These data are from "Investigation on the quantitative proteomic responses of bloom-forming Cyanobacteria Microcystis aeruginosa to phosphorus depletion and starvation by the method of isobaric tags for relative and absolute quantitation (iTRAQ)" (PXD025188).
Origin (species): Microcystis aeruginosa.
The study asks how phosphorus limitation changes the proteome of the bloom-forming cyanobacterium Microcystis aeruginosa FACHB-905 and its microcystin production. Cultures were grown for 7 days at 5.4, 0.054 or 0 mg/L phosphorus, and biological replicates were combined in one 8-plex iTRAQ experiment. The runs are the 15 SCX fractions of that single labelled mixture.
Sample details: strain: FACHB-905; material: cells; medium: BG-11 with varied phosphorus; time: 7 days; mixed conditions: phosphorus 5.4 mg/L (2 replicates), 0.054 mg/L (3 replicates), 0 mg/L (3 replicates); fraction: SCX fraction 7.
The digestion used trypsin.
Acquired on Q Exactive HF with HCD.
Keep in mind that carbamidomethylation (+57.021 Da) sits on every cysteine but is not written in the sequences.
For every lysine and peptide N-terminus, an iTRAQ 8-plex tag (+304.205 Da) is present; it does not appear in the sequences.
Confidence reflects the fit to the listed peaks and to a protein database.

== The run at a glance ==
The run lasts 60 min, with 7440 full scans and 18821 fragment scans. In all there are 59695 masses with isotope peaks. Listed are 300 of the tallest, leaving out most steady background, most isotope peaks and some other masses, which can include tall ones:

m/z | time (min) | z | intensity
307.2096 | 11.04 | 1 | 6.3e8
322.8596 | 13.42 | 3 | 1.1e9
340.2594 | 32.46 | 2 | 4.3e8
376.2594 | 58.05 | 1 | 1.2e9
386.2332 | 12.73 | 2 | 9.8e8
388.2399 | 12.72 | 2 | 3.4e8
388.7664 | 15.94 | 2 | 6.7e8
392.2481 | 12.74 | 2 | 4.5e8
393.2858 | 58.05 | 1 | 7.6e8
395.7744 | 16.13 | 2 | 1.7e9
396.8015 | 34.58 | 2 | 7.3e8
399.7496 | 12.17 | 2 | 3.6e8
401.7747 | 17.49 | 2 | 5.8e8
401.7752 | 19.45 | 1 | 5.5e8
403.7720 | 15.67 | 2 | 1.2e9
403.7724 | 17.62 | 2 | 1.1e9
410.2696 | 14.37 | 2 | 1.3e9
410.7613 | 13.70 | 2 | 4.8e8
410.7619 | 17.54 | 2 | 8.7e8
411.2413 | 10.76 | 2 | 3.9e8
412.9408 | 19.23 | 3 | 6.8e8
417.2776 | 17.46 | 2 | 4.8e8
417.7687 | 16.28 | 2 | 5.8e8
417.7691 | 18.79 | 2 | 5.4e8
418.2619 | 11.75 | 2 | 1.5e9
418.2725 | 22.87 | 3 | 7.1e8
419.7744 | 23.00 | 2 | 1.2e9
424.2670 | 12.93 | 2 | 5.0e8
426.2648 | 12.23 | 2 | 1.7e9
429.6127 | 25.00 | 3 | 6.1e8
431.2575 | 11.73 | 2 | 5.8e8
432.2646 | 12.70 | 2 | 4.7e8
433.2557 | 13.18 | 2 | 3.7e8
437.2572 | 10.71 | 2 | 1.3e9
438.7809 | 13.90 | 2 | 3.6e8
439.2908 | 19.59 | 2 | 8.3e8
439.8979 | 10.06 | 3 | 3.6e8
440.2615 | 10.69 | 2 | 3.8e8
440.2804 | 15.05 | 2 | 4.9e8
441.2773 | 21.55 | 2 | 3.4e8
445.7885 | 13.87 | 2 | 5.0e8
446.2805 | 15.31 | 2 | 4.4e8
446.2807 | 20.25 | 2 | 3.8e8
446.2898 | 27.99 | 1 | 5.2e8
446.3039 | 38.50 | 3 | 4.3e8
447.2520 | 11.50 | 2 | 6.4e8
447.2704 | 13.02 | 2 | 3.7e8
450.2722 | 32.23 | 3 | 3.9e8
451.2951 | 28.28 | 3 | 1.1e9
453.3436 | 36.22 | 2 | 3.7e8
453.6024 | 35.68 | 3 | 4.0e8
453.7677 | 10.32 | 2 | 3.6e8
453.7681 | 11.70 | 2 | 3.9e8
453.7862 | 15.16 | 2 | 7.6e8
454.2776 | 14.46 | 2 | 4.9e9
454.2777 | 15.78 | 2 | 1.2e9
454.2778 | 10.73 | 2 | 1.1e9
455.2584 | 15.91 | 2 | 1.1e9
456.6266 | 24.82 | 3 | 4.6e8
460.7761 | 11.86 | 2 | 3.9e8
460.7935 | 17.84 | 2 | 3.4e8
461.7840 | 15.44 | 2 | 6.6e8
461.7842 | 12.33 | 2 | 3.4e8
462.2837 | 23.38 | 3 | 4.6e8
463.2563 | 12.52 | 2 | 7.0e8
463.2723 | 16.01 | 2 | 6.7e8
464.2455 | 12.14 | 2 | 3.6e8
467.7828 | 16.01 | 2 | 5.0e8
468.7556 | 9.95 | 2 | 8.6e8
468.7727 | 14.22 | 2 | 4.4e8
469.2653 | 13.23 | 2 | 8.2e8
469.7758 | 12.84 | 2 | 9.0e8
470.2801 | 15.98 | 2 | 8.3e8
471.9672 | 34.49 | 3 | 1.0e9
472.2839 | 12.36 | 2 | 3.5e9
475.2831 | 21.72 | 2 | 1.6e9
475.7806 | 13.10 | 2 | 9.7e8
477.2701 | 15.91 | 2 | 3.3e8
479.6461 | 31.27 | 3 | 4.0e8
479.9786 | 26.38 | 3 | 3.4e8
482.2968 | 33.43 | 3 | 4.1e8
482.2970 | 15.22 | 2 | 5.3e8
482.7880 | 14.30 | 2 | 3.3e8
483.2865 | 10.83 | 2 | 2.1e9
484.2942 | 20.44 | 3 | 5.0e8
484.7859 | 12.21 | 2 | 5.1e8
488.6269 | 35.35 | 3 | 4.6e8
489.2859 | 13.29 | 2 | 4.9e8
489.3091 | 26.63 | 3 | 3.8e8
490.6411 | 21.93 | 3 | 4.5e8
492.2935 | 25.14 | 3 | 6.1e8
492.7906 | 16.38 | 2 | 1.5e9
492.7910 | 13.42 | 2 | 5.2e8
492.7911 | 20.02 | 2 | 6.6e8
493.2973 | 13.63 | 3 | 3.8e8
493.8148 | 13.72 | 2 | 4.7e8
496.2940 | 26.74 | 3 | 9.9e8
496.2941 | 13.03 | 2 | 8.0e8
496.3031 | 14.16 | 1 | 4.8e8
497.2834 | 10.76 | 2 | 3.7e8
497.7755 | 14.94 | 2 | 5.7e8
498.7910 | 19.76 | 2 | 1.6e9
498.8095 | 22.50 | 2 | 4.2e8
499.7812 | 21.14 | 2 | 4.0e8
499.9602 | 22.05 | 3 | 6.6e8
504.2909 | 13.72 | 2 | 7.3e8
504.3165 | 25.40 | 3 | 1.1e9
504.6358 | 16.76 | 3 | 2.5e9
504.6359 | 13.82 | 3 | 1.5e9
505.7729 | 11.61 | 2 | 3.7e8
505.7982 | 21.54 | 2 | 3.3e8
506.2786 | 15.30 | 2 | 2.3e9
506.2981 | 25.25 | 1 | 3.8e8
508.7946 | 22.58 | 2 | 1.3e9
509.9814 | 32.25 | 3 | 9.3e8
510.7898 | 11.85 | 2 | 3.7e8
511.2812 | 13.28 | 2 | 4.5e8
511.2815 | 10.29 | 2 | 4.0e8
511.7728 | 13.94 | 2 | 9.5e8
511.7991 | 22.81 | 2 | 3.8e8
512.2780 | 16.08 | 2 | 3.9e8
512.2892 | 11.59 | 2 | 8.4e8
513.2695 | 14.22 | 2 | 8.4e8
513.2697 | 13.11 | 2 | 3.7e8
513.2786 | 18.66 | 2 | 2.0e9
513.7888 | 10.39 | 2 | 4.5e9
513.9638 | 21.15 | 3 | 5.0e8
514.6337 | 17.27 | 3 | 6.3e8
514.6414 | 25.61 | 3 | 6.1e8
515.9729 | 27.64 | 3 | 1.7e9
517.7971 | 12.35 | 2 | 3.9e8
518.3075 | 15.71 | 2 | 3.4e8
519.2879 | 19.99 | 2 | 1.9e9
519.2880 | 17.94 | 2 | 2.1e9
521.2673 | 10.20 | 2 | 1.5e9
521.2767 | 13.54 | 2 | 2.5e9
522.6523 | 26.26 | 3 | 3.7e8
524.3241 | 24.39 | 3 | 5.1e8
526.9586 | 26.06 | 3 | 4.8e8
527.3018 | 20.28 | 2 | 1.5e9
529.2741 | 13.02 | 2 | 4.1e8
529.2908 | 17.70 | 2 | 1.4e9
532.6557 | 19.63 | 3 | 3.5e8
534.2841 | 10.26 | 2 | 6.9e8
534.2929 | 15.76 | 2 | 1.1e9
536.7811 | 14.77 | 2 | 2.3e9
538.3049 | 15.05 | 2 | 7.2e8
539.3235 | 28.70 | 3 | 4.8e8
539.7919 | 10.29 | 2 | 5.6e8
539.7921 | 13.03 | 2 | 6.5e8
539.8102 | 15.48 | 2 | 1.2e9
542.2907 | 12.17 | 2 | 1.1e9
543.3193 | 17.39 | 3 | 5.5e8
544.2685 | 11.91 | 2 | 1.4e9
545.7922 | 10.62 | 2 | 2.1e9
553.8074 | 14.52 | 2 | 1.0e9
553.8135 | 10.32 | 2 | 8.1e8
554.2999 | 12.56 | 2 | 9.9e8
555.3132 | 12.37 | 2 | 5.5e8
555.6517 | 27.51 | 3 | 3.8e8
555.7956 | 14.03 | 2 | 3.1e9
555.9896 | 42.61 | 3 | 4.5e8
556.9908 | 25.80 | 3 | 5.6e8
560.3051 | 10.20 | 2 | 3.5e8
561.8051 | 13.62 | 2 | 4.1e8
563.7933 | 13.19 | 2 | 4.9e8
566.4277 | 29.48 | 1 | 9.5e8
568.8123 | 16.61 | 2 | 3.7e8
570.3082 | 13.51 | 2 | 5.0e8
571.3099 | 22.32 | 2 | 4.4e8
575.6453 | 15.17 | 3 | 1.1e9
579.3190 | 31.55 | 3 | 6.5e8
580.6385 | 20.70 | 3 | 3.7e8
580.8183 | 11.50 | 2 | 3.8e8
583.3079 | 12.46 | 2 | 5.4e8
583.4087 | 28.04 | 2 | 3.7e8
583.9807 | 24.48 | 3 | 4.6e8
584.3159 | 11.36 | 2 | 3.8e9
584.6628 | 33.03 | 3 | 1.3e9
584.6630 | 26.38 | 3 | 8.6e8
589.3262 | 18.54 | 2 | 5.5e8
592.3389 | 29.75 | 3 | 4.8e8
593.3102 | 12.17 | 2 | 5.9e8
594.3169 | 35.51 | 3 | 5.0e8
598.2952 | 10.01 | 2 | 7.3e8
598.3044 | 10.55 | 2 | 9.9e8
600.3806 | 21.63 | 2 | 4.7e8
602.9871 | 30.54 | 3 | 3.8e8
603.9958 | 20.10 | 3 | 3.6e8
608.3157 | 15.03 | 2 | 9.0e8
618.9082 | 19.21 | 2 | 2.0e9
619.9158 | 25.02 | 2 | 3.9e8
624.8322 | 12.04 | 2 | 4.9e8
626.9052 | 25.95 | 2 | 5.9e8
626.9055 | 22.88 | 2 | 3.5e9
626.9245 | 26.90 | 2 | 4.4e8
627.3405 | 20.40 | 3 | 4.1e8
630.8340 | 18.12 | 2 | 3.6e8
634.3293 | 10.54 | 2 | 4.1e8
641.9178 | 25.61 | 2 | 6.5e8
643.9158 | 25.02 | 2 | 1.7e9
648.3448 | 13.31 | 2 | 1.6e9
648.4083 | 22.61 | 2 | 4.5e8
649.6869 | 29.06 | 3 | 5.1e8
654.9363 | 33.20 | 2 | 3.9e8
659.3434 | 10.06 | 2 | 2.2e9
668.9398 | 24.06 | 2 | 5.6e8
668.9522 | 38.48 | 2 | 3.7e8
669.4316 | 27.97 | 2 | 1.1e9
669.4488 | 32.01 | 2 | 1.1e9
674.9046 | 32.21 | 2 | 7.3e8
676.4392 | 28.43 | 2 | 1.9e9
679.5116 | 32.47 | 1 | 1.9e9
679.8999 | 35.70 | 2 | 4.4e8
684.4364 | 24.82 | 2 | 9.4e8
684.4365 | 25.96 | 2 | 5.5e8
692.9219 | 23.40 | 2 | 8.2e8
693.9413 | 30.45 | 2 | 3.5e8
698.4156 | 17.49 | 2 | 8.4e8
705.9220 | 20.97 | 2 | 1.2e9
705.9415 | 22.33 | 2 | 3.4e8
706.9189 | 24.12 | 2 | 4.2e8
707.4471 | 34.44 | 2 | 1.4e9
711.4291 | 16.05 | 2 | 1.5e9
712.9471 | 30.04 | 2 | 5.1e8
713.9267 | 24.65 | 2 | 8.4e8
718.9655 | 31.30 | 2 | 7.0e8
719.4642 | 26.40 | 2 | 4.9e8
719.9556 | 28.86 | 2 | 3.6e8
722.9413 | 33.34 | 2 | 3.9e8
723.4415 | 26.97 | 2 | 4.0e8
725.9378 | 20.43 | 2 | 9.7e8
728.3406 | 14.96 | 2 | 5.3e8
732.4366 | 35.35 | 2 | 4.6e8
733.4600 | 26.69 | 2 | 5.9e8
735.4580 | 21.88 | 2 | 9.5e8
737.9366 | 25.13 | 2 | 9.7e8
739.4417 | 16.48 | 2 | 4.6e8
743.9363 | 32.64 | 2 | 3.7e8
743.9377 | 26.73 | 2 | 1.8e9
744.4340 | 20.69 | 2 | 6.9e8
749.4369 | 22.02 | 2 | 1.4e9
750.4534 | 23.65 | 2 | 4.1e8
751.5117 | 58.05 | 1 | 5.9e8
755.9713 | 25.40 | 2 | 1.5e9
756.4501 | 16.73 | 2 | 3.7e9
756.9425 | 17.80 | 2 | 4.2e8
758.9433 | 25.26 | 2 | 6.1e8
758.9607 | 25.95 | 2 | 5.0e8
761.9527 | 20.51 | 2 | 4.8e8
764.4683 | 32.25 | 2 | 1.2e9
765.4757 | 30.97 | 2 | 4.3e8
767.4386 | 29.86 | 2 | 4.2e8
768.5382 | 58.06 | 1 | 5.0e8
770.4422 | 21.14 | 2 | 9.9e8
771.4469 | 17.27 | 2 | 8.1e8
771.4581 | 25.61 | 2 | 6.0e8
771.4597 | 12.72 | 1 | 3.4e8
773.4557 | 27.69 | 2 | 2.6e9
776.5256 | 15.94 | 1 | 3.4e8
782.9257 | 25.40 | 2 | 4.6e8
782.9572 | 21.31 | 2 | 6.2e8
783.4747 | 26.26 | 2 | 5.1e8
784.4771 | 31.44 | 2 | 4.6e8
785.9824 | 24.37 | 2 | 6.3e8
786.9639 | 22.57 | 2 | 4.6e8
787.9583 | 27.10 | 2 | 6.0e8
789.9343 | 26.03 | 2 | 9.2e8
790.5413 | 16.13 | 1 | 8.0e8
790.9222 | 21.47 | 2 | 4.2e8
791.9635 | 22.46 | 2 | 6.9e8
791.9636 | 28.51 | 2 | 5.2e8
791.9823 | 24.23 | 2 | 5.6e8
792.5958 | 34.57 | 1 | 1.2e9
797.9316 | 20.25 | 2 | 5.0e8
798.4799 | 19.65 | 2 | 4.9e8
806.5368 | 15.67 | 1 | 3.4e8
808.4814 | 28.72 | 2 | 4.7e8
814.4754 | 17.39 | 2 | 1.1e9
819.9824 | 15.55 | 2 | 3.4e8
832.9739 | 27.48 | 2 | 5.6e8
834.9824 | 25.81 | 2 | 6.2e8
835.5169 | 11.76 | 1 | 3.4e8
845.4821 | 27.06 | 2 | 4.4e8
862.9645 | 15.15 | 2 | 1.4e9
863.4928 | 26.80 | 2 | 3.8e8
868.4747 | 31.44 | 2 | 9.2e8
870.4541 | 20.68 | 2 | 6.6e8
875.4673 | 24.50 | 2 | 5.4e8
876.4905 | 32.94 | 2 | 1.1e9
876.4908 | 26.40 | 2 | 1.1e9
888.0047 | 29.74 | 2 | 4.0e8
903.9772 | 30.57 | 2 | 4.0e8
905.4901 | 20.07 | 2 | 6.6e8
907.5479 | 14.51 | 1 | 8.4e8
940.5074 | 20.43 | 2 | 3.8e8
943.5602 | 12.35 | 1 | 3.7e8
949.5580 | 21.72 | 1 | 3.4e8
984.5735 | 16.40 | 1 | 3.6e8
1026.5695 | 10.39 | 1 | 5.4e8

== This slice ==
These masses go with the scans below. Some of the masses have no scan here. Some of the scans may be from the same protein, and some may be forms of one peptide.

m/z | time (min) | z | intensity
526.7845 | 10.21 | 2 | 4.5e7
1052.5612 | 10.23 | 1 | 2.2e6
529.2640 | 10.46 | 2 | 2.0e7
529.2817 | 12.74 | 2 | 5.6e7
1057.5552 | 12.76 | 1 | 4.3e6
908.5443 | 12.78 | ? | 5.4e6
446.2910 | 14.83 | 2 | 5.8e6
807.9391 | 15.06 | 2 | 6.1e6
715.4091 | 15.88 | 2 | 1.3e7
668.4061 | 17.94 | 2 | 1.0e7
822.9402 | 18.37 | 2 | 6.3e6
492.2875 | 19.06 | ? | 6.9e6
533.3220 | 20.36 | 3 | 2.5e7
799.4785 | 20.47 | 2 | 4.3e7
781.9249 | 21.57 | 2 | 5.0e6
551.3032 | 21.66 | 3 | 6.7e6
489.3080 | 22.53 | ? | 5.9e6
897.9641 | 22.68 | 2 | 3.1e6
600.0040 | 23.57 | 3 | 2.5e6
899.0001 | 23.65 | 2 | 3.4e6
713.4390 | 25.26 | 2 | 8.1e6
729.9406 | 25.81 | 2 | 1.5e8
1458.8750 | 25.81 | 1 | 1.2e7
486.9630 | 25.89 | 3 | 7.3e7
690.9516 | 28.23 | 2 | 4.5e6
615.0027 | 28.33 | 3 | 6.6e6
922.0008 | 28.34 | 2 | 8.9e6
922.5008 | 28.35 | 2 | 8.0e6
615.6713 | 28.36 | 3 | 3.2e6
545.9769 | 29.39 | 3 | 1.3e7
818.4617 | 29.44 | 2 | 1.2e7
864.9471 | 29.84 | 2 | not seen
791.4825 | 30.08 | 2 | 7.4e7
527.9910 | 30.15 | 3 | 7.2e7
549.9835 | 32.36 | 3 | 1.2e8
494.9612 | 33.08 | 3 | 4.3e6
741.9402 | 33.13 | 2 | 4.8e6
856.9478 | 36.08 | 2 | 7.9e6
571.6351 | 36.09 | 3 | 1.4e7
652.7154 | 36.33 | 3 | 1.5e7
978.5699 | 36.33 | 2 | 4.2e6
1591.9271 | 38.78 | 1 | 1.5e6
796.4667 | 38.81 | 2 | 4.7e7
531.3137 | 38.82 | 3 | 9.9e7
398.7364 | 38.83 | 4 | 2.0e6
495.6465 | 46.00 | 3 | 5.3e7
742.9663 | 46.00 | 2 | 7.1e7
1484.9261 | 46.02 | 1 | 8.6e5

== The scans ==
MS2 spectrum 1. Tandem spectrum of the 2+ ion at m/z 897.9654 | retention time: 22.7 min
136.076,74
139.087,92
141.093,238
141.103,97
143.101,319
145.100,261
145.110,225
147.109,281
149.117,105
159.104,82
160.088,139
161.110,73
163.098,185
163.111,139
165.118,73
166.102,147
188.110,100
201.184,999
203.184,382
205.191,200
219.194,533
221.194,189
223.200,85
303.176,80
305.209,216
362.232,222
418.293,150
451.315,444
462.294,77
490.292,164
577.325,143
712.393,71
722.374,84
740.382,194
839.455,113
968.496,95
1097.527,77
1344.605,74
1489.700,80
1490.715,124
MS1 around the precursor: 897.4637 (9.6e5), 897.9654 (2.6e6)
Assigned peaks: 136.08 -> imm Y | 305.21 -> whole tag | 362.23 -> b1 | 451.32 -> y1 | 462.29 -> a2 | 490.29 -> b2 | 577.33 -> b3 | 712.39 -> a4 | 722.37 -> b4-H2O | 740.38 -> b4 | 839.46 -> b5 | 968.50 -> b6 | 1097.53 -> b7
Candidate: GQSYVEEMDK with an M+1 precursor
Reliability: almost certain
Alternative assignments: -

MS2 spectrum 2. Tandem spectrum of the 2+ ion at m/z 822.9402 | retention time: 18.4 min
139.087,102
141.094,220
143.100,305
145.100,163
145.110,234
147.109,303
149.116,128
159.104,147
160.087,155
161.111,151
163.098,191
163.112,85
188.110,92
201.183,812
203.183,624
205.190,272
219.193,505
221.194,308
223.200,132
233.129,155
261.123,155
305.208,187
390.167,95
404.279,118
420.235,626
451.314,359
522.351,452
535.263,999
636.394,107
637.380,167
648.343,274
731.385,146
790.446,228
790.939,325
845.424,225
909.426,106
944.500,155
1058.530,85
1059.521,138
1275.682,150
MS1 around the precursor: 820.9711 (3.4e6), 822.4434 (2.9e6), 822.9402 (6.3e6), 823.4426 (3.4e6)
Assigned peaks: 305.21 -> whole tag | 420.24 -> b1 | 451.31 -> y1 | 522.35 -> y2 | 535.26 -> b2 | 637.38 -> y3 | 648.34 -> b3 | 731.39 -> b4-CH4SO | 790.94 -> precursor-CH4SO++ | 845.42 -> b5-CH4SO | 909.43 -> b5 | 1059.52 -> b7-CH4SO
Candidate: DDLM[+15.9949]NVN[+0.9840]AK
Reliability: more likely than not
Alternative assignments: DDLM[+15.9949]NVNAK with an M+1 precursor [less likely]

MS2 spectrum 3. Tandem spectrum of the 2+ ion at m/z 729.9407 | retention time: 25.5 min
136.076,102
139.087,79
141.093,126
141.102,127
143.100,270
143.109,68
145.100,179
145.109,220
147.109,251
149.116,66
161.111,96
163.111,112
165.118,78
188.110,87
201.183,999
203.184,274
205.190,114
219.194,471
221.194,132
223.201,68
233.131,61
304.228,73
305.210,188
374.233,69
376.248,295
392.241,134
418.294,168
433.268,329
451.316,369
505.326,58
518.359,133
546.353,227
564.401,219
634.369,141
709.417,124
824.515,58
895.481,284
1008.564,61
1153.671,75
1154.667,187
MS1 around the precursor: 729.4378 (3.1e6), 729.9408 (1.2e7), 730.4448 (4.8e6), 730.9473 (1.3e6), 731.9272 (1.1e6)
Assigned peaks: 136.08 -> imm Y | 305.21 -> whole tag | 376.25 -> b1 | 433.27 -> b2 | 451.32 -> y1 | 518.36 -> a3 | 546.35 -> b3 | 564.40 -> y2 | 709.42 -> b4 | 895.48 -> b6 | 1008.56 -> b7
Candidate: AGIYADIK
Reliability: almost certain
Alternative assignments: -

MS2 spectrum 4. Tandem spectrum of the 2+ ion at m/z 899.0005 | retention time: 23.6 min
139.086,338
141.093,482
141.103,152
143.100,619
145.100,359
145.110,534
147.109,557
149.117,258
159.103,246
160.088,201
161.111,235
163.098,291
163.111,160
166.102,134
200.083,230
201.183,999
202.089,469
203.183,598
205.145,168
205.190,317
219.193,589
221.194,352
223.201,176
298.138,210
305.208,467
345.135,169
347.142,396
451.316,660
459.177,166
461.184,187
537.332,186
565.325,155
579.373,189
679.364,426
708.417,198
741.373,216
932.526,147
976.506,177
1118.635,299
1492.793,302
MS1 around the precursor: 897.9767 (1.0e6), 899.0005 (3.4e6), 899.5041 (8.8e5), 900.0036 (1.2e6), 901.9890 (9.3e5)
Assigned peaks: 305.21 -> whole tag | 451.32 -> y1 | 537.33 -> a2 | 565.33 -> b2 | 579.37 -> y2 | 679.36 -> b3 | 708.42 -> y3 | 932.53 -> y5-H2O | 976.51 -> b6 | 1118.64 -> y7
Candidate: PYNPAEIEQK
Reliability: highly likely
Alternative assignments: -

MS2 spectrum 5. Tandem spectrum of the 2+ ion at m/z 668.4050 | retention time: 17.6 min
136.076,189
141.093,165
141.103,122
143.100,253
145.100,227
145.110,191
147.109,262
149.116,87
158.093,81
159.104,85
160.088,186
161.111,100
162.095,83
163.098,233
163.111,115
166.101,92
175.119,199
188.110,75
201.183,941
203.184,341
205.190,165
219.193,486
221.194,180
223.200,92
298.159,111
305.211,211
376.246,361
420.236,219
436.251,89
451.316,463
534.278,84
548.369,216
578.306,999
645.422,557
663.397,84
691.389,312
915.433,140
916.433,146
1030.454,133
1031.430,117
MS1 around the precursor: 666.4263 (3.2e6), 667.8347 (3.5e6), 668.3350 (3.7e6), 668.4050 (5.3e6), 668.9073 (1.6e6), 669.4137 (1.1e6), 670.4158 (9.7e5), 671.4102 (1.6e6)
Assigned peaks: 305.21 -> whole tag | 376.25 -> b1 | 451.32 -> y1 | 548.37 -> y2 | 578.31 -> b3 | 645.42 -> y3 | 663.40 -> a4 | 691.39 -> b4
Candidate: ASDIPPK
Reliability: highly likely
Alternative assignments: -

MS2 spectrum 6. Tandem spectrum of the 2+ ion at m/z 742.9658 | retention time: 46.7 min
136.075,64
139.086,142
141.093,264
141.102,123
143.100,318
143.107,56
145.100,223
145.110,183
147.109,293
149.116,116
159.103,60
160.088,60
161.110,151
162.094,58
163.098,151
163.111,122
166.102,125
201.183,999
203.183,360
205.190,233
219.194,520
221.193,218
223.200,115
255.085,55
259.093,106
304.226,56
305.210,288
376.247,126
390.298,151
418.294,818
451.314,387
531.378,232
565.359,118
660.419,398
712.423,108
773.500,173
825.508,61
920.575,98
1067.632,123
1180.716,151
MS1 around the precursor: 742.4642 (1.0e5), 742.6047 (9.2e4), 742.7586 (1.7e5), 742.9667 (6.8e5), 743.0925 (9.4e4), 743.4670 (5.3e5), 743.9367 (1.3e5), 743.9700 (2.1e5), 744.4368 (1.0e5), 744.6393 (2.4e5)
Assigned peaks: 305.21 -> whole tag | 390.30 -> a1 | 418.29 -> b1 | 451.31 -> y1 | 531.38 -> b2 | 565.36 -> y2 | 660.42 -> b3 | 712.42 -> y3 | 773.50 -> b4 | 825.51 -> y4 | 920.58 -> b5 | 1067.63 -> y6
Candidate: LLELFNK
Reliability: almost certain
Alternative assignments: -

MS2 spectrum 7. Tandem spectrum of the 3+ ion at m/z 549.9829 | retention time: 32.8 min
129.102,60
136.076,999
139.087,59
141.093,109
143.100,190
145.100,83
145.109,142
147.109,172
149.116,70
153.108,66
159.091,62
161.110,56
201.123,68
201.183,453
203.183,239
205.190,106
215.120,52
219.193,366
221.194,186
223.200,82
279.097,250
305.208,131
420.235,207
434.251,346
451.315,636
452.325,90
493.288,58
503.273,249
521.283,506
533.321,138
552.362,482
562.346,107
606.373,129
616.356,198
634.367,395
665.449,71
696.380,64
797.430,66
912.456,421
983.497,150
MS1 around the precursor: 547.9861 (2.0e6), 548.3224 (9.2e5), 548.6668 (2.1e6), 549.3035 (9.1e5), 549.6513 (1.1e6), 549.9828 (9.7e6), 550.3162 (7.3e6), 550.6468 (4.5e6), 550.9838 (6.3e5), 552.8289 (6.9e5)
Assigned peaks: 136.08 -> imm Y | 305.21 -> whole tag | 451.32 -> y1 | 552.36 -> y2 | 665.45 -> y3 | 797.43 -> b4 | 983.50 -> b6
Candidate: LSYEGELTK
Reliability: more likely than not
Alternative assignments: LSEYGELTK [less likely]

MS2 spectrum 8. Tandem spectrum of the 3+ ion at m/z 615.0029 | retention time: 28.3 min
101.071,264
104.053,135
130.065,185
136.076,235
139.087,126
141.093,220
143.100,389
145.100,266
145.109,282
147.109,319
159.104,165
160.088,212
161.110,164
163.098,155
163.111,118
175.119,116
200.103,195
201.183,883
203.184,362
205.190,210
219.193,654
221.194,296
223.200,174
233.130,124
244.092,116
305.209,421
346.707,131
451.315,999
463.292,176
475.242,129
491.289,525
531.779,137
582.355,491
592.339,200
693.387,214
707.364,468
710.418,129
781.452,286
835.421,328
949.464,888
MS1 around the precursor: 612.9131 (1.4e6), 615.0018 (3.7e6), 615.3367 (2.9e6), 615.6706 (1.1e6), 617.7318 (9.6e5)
Assigned peaks: 101.07 -> imm Q | 104.05 -> imm M | 200.10 -> int(AQ) | 244.09 -> int(DQ) | 305.21 -> whole tag | 451.32 -> y1 | 463.29 -> a1 | 491.29 -> b1 | 582.36 -> y2 | 592.34 -> b2 | 693.39 -> y3-NH3 | 707.36 -> b3 | 710.42 -> y3 | 781.45 -> y4 | 835.42 -> b4 | 949.46 -> b5
Candidate: WTDQNIAQMK
Reliability: almost certain
Alternative assignments: -

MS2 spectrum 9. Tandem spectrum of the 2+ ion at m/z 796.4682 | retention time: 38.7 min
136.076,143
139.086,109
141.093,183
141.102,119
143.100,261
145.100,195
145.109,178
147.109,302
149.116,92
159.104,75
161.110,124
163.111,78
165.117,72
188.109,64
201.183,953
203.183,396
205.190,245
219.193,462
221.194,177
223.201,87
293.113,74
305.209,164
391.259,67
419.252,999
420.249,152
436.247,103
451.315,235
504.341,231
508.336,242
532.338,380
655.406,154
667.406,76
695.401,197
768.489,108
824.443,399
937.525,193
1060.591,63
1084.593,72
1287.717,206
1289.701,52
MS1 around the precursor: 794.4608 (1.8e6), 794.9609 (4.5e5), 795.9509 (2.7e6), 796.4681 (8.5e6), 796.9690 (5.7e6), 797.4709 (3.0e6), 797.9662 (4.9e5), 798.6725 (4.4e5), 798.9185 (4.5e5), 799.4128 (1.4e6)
Assigned peaks: 136.08 -> imm Y | 293.11 -> int(YE) | 305.21 -> whole tag | 391.26 -> a1 | 419.25 -> b1 | 451.32 -> y1 | 504.34 -> a2 | 508.34 -> y2 | 532.34 -> b2 | 655.41 -> y3 | 667.41 -> a3 | 695.40 -> b3 | 768.49 -> y4 | 824.44 -> b4 | 937.53 -> b5 | 1060.59 -> y6 | 1084.59 -> b6
Candidate: NIYELFGK
Reliability: almost certain
Alternative assignments: -

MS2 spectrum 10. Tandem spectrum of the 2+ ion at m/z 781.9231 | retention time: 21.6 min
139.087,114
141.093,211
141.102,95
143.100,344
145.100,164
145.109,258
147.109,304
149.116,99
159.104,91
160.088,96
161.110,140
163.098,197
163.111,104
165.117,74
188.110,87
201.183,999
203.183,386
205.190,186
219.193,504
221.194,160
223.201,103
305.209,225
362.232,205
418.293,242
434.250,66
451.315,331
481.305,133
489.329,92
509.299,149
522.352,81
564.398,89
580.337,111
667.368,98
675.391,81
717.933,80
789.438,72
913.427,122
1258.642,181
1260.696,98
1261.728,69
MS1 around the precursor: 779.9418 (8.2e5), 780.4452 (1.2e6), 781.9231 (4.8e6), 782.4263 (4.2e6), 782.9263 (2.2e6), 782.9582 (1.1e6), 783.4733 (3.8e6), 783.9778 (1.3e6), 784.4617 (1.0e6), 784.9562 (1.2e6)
Assigned peaks: 305.21 -> whole tag | 362.23 -> b1 | 451.32 -> y1 | 481.31 -> a2 | 509.30 -> b2 | 522.35 -> y2 | 580.34 -> b3 | 667.37 -> b4 | 913.43 -> b6
Candidate: GFASMDQAK
Reliability: almost certain
Alternative assignments: -

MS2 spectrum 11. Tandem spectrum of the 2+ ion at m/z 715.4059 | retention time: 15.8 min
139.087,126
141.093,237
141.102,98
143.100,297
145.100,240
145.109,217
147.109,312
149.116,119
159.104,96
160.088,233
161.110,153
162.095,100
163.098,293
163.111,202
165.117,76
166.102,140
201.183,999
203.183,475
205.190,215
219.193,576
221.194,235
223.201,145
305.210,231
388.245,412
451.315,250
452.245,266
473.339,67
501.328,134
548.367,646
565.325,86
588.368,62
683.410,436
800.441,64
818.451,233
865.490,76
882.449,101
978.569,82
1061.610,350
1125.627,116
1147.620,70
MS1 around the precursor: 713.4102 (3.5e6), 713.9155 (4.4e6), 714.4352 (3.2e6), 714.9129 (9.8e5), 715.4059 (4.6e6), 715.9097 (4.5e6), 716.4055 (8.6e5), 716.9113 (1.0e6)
Assigned peaks: 305.21 -> whole tag | 451.32 -> y1 | 452.25 -> b1 | 501.33 -> b2-CH4SO | 548.37 -> y2 | 565.33 -> b2 | 683.41 -> precursor-CH4SO++ | 818.45 -> b5-CH4SO | 865.49 -> y5 | 882.45 -> b5 | 978.57 -> y6
Candidate: M[+15.9949]LSTEPK
Reliability: highly likely
Alternative assignments: -

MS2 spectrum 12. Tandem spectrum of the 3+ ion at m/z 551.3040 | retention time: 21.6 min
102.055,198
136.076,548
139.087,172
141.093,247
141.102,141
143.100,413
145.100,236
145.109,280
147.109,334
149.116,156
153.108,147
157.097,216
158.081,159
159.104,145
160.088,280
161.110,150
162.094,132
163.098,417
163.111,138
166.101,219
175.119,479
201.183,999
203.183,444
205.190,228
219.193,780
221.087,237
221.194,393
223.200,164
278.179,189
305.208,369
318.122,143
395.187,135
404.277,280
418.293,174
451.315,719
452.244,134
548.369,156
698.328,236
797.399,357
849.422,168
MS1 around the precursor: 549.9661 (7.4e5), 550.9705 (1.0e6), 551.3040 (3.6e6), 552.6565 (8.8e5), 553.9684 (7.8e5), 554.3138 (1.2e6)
Assigned peaks: 102.06 -> imm E | 136.08 -> imm Y | 451.32 -> y1 | 452.24 -> b1
Candidate: M[+15.9949]TYLEATAK
Reliability: less likely
Alternative assignments: -

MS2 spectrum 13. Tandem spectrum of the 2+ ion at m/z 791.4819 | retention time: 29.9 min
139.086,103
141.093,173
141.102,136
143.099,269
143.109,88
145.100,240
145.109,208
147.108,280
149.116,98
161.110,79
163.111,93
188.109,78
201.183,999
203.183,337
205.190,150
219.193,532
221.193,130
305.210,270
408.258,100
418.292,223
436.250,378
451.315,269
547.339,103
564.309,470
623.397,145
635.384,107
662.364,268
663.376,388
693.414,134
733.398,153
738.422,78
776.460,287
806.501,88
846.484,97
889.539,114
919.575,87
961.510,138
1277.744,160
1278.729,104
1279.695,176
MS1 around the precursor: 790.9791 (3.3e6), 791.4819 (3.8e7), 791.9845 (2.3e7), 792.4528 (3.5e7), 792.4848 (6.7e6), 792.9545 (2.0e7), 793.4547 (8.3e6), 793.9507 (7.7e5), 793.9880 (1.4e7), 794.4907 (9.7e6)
Assigned peaks: 305.21 -> whole tag | 408.26 -> a1 | 436.25 -> b1 | 451.32 -> y1 | 564.31 -> b2 | 635.38 -> a3 | 663.38 -> b3 | 693.41 -> y3 | 776.46 -> b4 | 806.50 -> y4 | 889.54 -> b5 | 919.58 -> y5
Candidate: MQVILNQK
Reliability: almost certain
Alternative assignments: -

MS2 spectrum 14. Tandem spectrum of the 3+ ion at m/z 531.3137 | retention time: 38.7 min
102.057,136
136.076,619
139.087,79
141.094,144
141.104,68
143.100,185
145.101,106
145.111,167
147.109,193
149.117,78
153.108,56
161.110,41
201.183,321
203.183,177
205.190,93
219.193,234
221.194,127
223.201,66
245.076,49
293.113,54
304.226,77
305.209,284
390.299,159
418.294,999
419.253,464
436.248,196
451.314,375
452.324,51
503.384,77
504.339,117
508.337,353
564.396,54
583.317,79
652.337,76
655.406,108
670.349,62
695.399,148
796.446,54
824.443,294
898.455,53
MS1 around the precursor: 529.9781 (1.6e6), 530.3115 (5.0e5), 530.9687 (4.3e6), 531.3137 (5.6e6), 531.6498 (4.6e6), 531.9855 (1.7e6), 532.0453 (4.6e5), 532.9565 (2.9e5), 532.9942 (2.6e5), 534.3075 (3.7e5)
The same neutral mass as scan 9, in a different charge state and at about the same time. Recurring here: scan 9's b1, b3, b4, y1, y2 and y3.
Assigned peaks: 136.08 -> imm Y | 305.21 -> whole tag | 419.25 -> b1 | 451.31 -> y1 | 504.34 -> a2 | 508.34 -> y2 | 655.41 -> y3 | 695.40 -> b3 | 796.45 -> a4 | 824.44 -> b4
Candidate: NIYELFGK
Reliability: almost certain
Alternative assignments: -

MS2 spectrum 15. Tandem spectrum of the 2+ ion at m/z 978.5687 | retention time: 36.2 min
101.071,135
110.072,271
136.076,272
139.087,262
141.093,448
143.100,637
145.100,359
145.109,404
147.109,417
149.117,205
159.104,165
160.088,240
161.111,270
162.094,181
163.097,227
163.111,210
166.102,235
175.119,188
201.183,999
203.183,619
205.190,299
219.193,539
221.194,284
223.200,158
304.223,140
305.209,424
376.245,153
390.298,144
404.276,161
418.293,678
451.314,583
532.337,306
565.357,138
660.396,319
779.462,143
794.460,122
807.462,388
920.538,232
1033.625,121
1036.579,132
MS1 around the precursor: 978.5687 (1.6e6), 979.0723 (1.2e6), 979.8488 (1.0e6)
Assigned peaks: 101.07 -> imm Q | 305.21 -> whole tag | 390.30 -> a1 | 418.29 -> b1 | 451.31 -> y1 | 532.34 -> b2 | 565.36 -> y2 | 660.40 -> b3 | 779.46 -> a4 | 794.46 -> y4 | 807.46 -> b4 | 920.54 -> b5 | 1033.63 -> b6 | 1036.58 -> y6
Candidate: INQFILETQNK
Reliability: almost certain
Alternative assignments: -

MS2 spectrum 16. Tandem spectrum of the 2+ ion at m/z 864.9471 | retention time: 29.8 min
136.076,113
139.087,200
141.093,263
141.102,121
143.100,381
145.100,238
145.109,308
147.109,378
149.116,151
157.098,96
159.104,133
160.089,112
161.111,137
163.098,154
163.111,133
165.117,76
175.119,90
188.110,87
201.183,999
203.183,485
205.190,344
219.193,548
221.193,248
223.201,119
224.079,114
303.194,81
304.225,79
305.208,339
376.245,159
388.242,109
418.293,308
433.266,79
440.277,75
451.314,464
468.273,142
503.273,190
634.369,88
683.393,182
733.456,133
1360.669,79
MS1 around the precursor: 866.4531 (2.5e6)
Assigned peaks: 451.31 -> y1 | 503.27 -> b2-CH4SO
Candidate: M[+15.9949]DGMTFFQK
Reliability: less likely
Alternative assignments: MDGM[+15.9949]TFFQK [less likely]

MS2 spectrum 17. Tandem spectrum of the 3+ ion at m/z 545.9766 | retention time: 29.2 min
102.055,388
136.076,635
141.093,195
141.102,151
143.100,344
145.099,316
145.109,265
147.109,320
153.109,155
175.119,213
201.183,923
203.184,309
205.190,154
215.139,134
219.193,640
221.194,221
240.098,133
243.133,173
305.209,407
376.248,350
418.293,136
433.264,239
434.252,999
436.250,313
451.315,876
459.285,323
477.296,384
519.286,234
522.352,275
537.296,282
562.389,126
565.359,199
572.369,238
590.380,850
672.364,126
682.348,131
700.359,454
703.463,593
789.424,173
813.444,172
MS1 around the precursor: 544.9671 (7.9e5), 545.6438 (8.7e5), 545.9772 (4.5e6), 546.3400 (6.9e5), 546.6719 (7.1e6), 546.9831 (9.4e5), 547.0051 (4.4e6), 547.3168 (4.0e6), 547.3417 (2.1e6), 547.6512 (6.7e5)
Assigned peaks: 102.06 -> imm E | 136.08 -> imm Y | 305.21 -> whole tag | 436.25 -> b1 | 451.32 -> y1 | 519.29 -> b2-H2O | 522.35 -> y2 | 537.30 -> b2 | 672.36 -> a3 | 682.35 -> b3-H2O | 700.36 -> b3 | 813.44 -> b4
Candidate: MTYLEATAK
Reliability: almost certain
Alternative assignments: -

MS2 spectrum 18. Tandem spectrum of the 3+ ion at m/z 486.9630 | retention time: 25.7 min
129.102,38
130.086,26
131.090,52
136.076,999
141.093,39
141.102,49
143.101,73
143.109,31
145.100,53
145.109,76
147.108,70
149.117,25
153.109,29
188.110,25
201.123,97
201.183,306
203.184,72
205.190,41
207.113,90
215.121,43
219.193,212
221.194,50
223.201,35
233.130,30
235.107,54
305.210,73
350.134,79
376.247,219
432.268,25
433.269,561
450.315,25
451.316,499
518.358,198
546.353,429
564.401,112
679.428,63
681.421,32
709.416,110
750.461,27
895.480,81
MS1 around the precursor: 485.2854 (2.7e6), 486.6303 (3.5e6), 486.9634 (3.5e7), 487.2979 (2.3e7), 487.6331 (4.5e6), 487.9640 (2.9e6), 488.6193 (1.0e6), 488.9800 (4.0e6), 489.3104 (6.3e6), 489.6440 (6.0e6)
Same neutral mass as scan 3, at another charge and at about the same time. The peaks in common include that scan's b1, b2, b3, b4, b6, y1 and y2.
Assigned peaks: 136.08 -> imm Y | 207.11 -> int(YA-CO) | 235.11 -> int(YA) | 305.21 -> whole tag | 350.13 -> int(YAD) | 376.25 -> b1 | 433.27 -> b2 | 451.32 -> y1 | 518.36 -> a3 | 546.35 -> b3 | 564.40 -> y2 | 679.43 -> y3 | 681.42 -> a4 | 709.42 -> b4 | 750.46 -> y4 | 895.48 -> b6
Candidate: AGIYADIK
Reliability: almost certain
Alternative assignments: -

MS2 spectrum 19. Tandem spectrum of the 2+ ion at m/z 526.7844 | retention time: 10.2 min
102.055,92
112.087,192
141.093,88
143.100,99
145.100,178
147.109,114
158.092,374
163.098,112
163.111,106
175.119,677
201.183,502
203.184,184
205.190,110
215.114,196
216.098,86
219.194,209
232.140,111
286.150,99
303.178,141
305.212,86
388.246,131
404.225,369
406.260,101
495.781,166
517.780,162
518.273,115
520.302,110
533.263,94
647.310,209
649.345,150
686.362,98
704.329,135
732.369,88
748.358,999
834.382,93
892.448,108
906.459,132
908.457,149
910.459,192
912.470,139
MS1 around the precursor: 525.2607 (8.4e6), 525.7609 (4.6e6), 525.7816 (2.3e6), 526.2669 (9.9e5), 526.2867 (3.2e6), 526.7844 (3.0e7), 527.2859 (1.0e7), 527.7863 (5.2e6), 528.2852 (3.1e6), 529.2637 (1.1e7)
Assigned peaks: 102.06 -> imm E | 112.09 -> imm R-NH3 | 158.09 -> y1-NH3 | 175.12 -> y1 | 215.11 -> y2-NH3 | 232.14 -> y2 | 286.15 -> y3-NH3 | 303.18 -> y3 | 305.21 -> whole tag | 404.23 -> y4 | 406.26 -> b1 | 517.78 -> precursor-H2O++ | 518.27 -> precursor-NH3++ | 520.30 -> b2 | 533.26 -> y5 | 647.31 -> y6 | 649.35 -> b3
Candidate: TNETAGR
Reliability: almost certain
Alternative assignments: -

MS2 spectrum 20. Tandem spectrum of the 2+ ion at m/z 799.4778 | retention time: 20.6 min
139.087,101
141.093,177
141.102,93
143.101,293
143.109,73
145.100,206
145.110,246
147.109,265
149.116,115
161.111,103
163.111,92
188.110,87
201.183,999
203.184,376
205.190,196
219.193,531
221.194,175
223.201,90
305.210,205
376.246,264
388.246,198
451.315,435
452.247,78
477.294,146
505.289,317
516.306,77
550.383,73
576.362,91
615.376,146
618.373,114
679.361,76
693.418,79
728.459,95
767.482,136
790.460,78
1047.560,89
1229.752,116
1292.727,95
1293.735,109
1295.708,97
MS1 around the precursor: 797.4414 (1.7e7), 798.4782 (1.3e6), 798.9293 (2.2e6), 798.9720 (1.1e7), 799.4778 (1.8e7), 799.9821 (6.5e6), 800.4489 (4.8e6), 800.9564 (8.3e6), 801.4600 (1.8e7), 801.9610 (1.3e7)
Compared with scan 13, the neutral mass is about 15.99 Da heavier. The peaks in common include scan 13's y1 and y3. Shifted by that mass: that scan's b1 to 452.25.
Assigned peaks: 305.21 -> whole tag | 451.32 -> y1 | 452.25 -> b1 | 516.31 -> b2-CH4SO | 615.38 -> b3-CH4SO | 693.42 -> y3 | 728.46 -> b4-CH4SO | 767.48 -> precursor-CH4SO++
Candidate: M[+15.9949]QVILNQK
Reliability: highly likely
Alternative assignments: -

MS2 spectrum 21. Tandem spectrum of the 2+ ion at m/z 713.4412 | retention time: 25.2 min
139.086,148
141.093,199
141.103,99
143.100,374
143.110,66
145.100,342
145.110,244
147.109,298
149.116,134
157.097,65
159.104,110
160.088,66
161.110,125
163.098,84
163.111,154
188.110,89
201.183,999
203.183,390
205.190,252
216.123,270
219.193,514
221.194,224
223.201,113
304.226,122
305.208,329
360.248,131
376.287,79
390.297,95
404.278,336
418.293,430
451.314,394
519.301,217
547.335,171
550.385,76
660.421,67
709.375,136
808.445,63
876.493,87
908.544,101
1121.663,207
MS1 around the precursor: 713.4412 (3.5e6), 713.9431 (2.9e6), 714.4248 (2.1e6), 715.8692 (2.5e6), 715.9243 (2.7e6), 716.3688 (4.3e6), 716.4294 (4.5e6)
Assigned peaks: 305.21 -> whole tag | 390.30 -> a1 | 418.29 -> b1 | 451.31 -> y1 | 547.34 -> b2 | 550.39 -> y2 | 660.42 -> b3 | 876.49 -> b5
Candidate: IELSEVK
Reliability: highly likely
Alternative assignments: -

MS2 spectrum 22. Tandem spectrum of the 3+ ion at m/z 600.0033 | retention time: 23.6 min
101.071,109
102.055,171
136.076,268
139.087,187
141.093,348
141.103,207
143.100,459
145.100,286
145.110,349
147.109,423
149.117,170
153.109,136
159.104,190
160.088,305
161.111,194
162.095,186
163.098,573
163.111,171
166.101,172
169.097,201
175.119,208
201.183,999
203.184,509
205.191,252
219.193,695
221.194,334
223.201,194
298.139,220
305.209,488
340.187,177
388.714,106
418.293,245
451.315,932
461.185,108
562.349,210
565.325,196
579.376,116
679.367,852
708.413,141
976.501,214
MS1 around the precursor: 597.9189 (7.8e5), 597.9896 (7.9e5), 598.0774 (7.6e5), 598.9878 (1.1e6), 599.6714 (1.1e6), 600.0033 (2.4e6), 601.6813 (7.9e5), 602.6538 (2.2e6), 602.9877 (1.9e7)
Assigned peaks: 101.07 -> imm Q | 102.06 -> imm E | 136.08 -> imm Y | 298.14 -> int(PAE) | 305.21 -> whole tag | 451.32 -> y1 | 562.35 -> y2-NH3 | 565.33 -> b2 | 579.38 -> y2 | 679.37 -> b3 | 708.41 -> y3 | 976.50 -> b6
Candidate: PYNPAEIEQK with an M+1 precursor
Reliability: almost certain
Alternative assignments: -

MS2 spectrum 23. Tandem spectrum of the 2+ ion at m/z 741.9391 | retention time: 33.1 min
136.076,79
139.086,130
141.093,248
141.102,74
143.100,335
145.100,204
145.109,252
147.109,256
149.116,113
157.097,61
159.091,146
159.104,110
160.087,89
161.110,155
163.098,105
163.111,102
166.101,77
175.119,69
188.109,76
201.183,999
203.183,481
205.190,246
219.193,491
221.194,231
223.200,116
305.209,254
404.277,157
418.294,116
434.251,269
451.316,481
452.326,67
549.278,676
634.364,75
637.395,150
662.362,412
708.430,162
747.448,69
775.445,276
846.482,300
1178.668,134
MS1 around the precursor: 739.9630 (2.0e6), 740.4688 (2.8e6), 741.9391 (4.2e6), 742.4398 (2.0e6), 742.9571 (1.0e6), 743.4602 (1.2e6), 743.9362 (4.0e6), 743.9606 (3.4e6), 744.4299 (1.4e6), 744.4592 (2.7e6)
Assigned peaks: 159.09 -> imm W | 305.21 -> whole tag | 434.25 -> b1 | 451.32 -> y1 | 549.28 -> b2 | 634.36 -> a3 | 637.40 -> y2 | 662.36 -> b3 | 708.43 -> y3 | 747.45 -> a4 | 775.45 -> b4 | 846.48 -> b5
Candidate: EDLIAWK
Reliability: almost certain
Alternative assignments: -

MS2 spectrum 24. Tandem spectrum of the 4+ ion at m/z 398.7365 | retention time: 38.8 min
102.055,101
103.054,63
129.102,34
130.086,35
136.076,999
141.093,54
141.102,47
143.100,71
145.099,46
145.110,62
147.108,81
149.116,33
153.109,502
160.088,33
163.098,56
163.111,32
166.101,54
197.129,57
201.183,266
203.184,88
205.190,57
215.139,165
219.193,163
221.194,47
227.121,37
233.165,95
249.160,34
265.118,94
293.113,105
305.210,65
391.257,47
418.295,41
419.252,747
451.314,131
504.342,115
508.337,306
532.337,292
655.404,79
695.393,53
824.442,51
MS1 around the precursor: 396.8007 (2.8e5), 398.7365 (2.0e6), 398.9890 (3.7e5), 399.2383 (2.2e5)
Same neutral mass as scan 14, at another charge and at about the same time. Recurring here: scan 14's b1, b3, b4, y1, y2 and y3.
Assigned peaks: 102.06 -> imm E | 136.08 -> imm Y | 265.12 -> int(YE-CO) | 293.11 -> int(YE) | 305.21 -> whole tag | 391.26 -> a1 | 419.25 -> b1 | 451.31 -> y1 | 504.34 -> a2 | 508.34 -> y2 | 532.34 -> b2 | 655.40 -> y3 | 695.39 -> b3 | 824.44 -> b4
Candidate: NIYELFGK
Reliability: almost certain
Alternative assignments: -

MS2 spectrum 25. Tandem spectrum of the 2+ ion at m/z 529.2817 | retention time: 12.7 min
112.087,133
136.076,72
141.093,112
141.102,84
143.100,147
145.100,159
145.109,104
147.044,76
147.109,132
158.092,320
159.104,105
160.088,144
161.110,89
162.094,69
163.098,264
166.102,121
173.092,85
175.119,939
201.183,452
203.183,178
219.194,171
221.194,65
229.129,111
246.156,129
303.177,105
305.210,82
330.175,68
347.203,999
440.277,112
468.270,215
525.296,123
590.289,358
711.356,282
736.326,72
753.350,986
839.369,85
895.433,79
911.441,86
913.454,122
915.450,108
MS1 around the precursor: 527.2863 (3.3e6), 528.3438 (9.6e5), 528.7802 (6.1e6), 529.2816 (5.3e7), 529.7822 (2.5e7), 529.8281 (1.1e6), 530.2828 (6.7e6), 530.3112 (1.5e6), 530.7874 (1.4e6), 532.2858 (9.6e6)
Assigned peaks: 112.09 -> imm R-NH3 | 136.08 -> imm Y | 158.09 -> y1-NH3 | 173.09 -> int(TA) | 175.12 -> y1 | 229.13 -> y2-NH3 | 246.16 -> y2 | 305.21 -> whole tag | 330.18 -> y3-NH3 | 347.20 -> y3 | 440.28 -> a1 | 468.27 -> b1 | 525.30 -> b2 | 590.29 -> y6 | 711.36 -> b4
Candidate: YGADTAR
Reliability: almost certain
Alternative assignments: -

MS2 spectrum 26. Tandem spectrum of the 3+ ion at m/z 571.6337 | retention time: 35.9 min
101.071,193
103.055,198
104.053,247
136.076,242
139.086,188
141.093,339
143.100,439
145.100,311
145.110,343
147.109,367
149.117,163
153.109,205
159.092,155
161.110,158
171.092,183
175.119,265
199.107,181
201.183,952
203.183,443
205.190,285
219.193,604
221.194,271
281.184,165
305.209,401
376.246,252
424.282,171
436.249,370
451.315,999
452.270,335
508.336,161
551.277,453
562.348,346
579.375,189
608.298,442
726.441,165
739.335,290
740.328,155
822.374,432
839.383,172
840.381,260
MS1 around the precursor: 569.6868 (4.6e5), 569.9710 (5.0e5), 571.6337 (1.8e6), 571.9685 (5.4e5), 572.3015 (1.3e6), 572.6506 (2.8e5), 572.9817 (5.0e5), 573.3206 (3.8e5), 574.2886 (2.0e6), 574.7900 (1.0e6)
Assigned peaks: 101.07 -> imm Q | 104.05 -> imm M | 305.21 -> whole tag | 436.25 -> b1 | 451.32 -> y1 | 551.28 -> b2 | 562.35 -> y2-NH3 | 579.38 -> y2 | 608.30 -> b3 | 726.44 -> y3 | 739.34 -> b4 | 822.37 -> b5-H2O | 840.38 -> b5
Candidate: MDGMTFFQK
Reliability: almost certain
Alternative assignments: -

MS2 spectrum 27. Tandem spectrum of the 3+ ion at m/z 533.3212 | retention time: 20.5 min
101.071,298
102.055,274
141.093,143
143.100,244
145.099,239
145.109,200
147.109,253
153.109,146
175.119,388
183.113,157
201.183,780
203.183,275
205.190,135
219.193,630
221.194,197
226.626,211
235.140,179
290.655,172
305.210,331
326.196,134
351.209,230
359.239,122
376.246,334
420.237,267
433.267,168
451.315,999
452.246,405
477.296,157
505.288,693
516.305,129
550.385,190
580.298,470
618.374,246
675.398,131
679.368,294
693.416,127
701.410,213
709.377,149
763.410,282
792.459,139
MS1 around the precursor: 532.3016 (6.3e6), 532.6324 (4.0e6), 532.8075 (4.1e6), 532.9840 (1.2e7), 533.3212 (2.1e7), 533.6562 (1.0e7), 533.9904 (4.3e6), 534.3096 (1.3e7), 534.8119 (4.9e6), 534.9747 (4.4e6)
Same neutral mass as scan 20, in a different charge state and at about the same time. Recurring here: scan 20's b1, y1 and y3.
Assigned peaks: 101.07 -> imm Q | 305.21 -> whole tag | 451.32 -> y1 | 452.25 -> b1 | 516.31 -> b2-CH4SO | 580.30 -> b2 | 679.37 -> b3 | 693.42 -> y3 | 792.46 -> b4
Candidate: M[+15.9949]QVILNQK
Reliability: almost certain
Alternative assignments: -

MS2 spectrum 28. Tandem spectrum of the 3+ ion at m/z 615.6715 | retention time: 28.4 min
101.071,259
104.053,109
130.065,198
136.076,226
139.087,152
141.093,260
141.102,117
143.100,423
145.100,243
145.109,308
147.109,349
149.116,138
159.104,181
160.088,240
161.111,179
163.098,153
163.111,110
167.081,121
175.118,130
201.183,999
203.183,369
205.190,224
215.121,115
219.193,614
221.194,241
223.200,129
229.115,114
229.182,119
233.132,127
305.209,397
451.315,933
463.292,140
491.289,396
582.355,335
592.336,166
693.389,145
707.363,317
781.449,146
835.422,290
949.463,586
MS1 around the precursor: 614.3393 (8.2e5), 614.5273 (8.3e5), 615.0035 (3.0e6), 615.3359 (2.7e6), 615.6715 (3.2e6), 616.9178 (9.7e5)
Assigned peaks: 101.07 -> imm Q | 104.05 -> imm M | 305.21 -> whole tag | 451.32 -> y1 | 463.29 -> a1 | 491.29 -> b1 | 582.36 -> y2 | 592.34 -> b2 | 693.39 -> y3-NH3 | 707.36 -> b3 | 781.45 -> y4 | 835.42 -> b4 | 949.46 -> b5
Candidate: WTDQNIAQMK with an M+2 precursor
Reliability: almost certain
Alternative assignments: -

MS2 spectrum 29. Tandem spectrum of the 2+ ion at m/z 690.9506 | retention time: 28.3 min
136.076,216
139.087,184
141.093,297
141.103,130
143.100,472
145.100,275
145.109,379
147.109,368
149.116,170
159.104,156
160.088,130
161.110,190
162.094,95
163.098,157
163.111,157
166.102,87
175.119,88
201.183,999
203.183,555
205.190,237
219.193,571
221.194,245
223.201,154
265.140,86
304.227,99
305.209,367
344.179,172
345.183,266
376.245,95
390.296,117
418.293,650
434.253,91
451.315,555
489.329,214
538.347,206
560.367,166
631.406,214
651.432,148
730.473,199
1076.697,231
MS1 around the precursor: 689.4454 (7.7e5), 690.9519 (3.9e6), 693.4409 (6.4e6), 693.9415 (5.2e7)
Assigned peaks: 305.21 -> whole tag | 390.30 -> a1 | 418.29 -> b1 | 451.32 -> y1 | 489.33 -> b2 | 538.35 -> y2 | 560.37 -> b3 | 631.41 -> b4 | 651.43 -> y3 | 730.47 -> b5
Candidate: LAAAVISK
Reliability: almost certain
Alternative assignments: -

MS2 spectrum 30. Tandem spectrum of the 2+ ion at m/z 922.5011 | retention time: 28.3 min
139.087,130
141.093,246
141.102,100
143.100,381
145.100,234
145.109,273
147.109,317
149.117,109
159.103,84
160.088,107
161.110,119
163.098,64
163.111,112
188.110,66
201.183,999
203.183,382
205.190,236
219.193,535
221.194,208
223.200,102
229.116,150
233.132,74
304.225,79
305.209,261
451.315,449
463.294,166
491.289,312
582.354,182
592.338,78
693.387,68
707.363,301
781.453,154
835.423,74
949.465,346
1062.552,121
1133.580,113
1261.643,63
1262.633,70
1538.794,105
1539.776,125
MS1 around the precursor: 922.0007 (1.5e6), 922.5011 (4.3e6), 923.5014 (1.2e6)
Assigned peaks: 305.21 -> whole tag | 451.32 -> y1 | 463.29 -> a1 | 491.29 -> b1 | 582.35 -> y2 | 592.34 -> b2 | 693.39 -> y3-NH3 | 707.36 -> b3 | 781.45 -> y4 | 835.42 -> b4 | 949.47 -> b5 | 1062.55 -> b6 | 1133.58 -> b7 | 1261.64 -> b8
Candidate: WTDQNIAQMK with an M+1 precursor
Reliability: almost certain
Alternative assignments: -

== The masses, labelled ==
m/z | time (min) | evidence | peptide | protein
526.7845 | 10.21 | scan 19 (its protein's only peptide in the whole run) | TNETAGR | acsF (rests on one peptide)
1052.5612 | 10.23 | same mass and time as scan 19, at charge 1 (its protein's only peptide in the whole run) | TNETAGR | acsF (rests on one peptide)
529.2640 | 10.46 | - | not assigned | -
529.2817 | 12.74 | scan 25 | YGADTAR | leuS
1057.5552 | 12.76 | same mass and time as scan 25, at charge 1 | YGADTAR | leuS
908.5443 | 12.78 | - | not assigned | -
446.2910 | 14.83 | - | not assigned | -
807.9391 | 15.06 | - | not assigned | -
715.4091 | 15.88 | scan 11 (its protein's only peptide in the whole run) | M[+15.9949]LSTEPK | lysA (rests on one peptide)
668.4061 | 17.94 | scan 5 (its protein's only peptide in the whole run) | ASDIPPK | pepA (rests on one peptide)
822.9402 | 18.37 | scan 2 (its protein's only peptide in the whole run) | DDLM[+15.9949]NVN[+0.9840]AK (uncertain) | mdh (rests on one peptide)
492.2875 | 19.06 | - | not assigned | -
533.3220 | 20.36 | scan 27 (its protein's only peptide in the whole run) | M[+15.9949]QVILNQK | rplI (rests on one peptide)
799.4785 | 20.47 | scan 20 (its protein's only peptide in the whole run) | M[+15.9949]QVILNQK | rplI (rests on one peptide)
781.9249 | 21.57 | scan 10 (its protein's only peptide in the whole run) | GFASMDQAK | Stress-induced bacterial acidophilic repeat motif family protein (B0JTG3) (rests on one peptide)
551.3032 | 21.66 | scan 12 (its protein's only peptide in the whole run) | M[+15.9949]TYLEATAK (only a guess) | Putative methyltransferase (B0JRT3), if the peptide is right (rests on one peptide)
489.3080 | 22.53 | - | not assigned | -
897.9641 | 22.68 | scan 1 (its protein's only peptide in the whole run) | GQSYVEEMDK with an M+1 precursor | pds (rests on one peptide)
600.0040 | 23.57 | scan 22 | PYNPAEIEQK with an M+1 precursor | leuS
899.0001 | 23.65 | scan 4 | PYNPAEIEQK | leuS
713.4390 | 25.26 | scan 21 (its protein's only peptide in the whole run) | IELSEVK | KID repeat family protein (B0JPS3) (rests on one peptide)
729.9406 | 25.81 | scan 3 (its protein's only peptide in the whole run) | AGIYADIK | rpsU (rests on one peptide)
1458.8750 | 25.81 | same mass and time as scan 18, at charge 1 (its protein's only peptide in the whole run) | AGIYADIK | rpsU (rests on one peptide)
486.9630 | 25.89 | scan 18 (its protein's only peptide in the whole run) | AGIYADIK | rpsU (rests on one peptide)
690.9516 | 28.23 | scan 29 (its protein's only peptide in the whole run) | LAAAVISK | pds (rests on one peptide)
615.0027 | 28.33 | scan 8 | WTDQNIAQMK | leuS
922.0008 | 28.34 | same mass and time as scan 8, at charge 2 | WTDQNIAQMK | leuS
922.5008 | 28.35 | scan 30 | WTDQNIAQMK with an M+1 precursor | leuS
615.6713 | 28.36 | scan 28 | WTDQNIAQMK with an M+2 precursor | leuS
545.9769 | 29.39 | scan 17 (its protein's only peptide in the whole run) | MTYLEATAK | Putative methyltransferase (B0JRT3) (rests on one peptide)
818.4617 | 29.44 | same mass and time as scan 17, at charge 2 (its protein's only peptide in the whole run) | MTYLEATAK | Putative methyltransferase (B0JRT3) (rests on one peptide)
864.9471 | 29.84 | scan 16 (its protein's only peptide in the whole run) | M[+15.9949]DGMTFFQK (only a guess) | ycf58, if the peptide is right (rests on one peptide)
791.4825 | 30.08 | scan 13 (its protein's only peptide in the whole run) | MQVILNQK | rplI (rests on one peptide)
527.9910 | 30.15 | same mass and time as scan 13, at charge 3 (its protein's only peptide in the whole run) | MQVILNQK | rplI (rests on one peptide)
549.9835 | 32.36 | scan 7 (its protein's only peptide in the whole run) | LSYEGELTK (uncertain) | SERPINF1 of Bos taurus, a contaminant, if the peptide is right (rests on one peptide)
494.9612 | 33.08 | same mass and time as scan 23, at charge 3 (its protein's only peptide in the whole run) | EDLIAWK | S-layer region-like (B0JL10) (rests on one peptide)
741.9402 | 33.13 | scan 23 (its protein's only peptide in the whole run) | EDLIAWK | S-layer region-like (B0JL10) (rests on one peptide)
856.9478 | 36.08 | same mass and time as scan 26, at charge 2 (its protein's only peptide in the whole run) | MDGMTFFQK | ycf58 (rests on one peptide)
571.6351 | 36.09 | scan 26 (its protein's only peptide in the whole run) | MDGMTFFQK | ycf58 (rests on one peptide)
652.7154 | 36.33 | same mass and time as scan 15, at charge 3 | INQFILETQNK | Uncharacterized protein (B0JMZ8)
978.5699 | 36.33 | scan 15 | INQFILETQNK | Uncharacterized protein (B0JMZ8)
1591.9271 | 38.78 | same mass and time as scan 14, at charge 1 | NIYELFGK | rne
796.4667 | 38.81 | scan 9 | NIYELFGK | rne
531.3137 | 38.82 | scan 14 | NIYELFGK | rne
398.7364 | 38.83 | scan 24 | NIYELFGK | rne
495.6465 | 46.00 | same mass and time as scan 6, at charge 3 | LLELFNK | rne
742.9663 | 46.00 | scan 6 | LLELFNK | rne
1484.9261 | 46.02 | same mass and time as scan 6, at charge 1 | LLELFNK | rne

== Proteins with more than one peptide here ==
- Scans 1 and 29: 2 peptides of Phytoene dehydrogenase (pds, B0JT71). These scans cover residues 139-148 and 448-455 of its 476 residues.
- Scans 4, 8, 22, 25, 28 and 30: 3 peptides of Leucine--tRNA ligase (leuS, B0JTS8). These scans cover residues 2-11, 98-107 and 630-636 of its 850 residues.
- Scans 6, 9, 14 and 24: 2 peptides of Ribonuclease E (rne, B0JV08). These scans cover residues 352-358 and 388-395 of its 719 residues.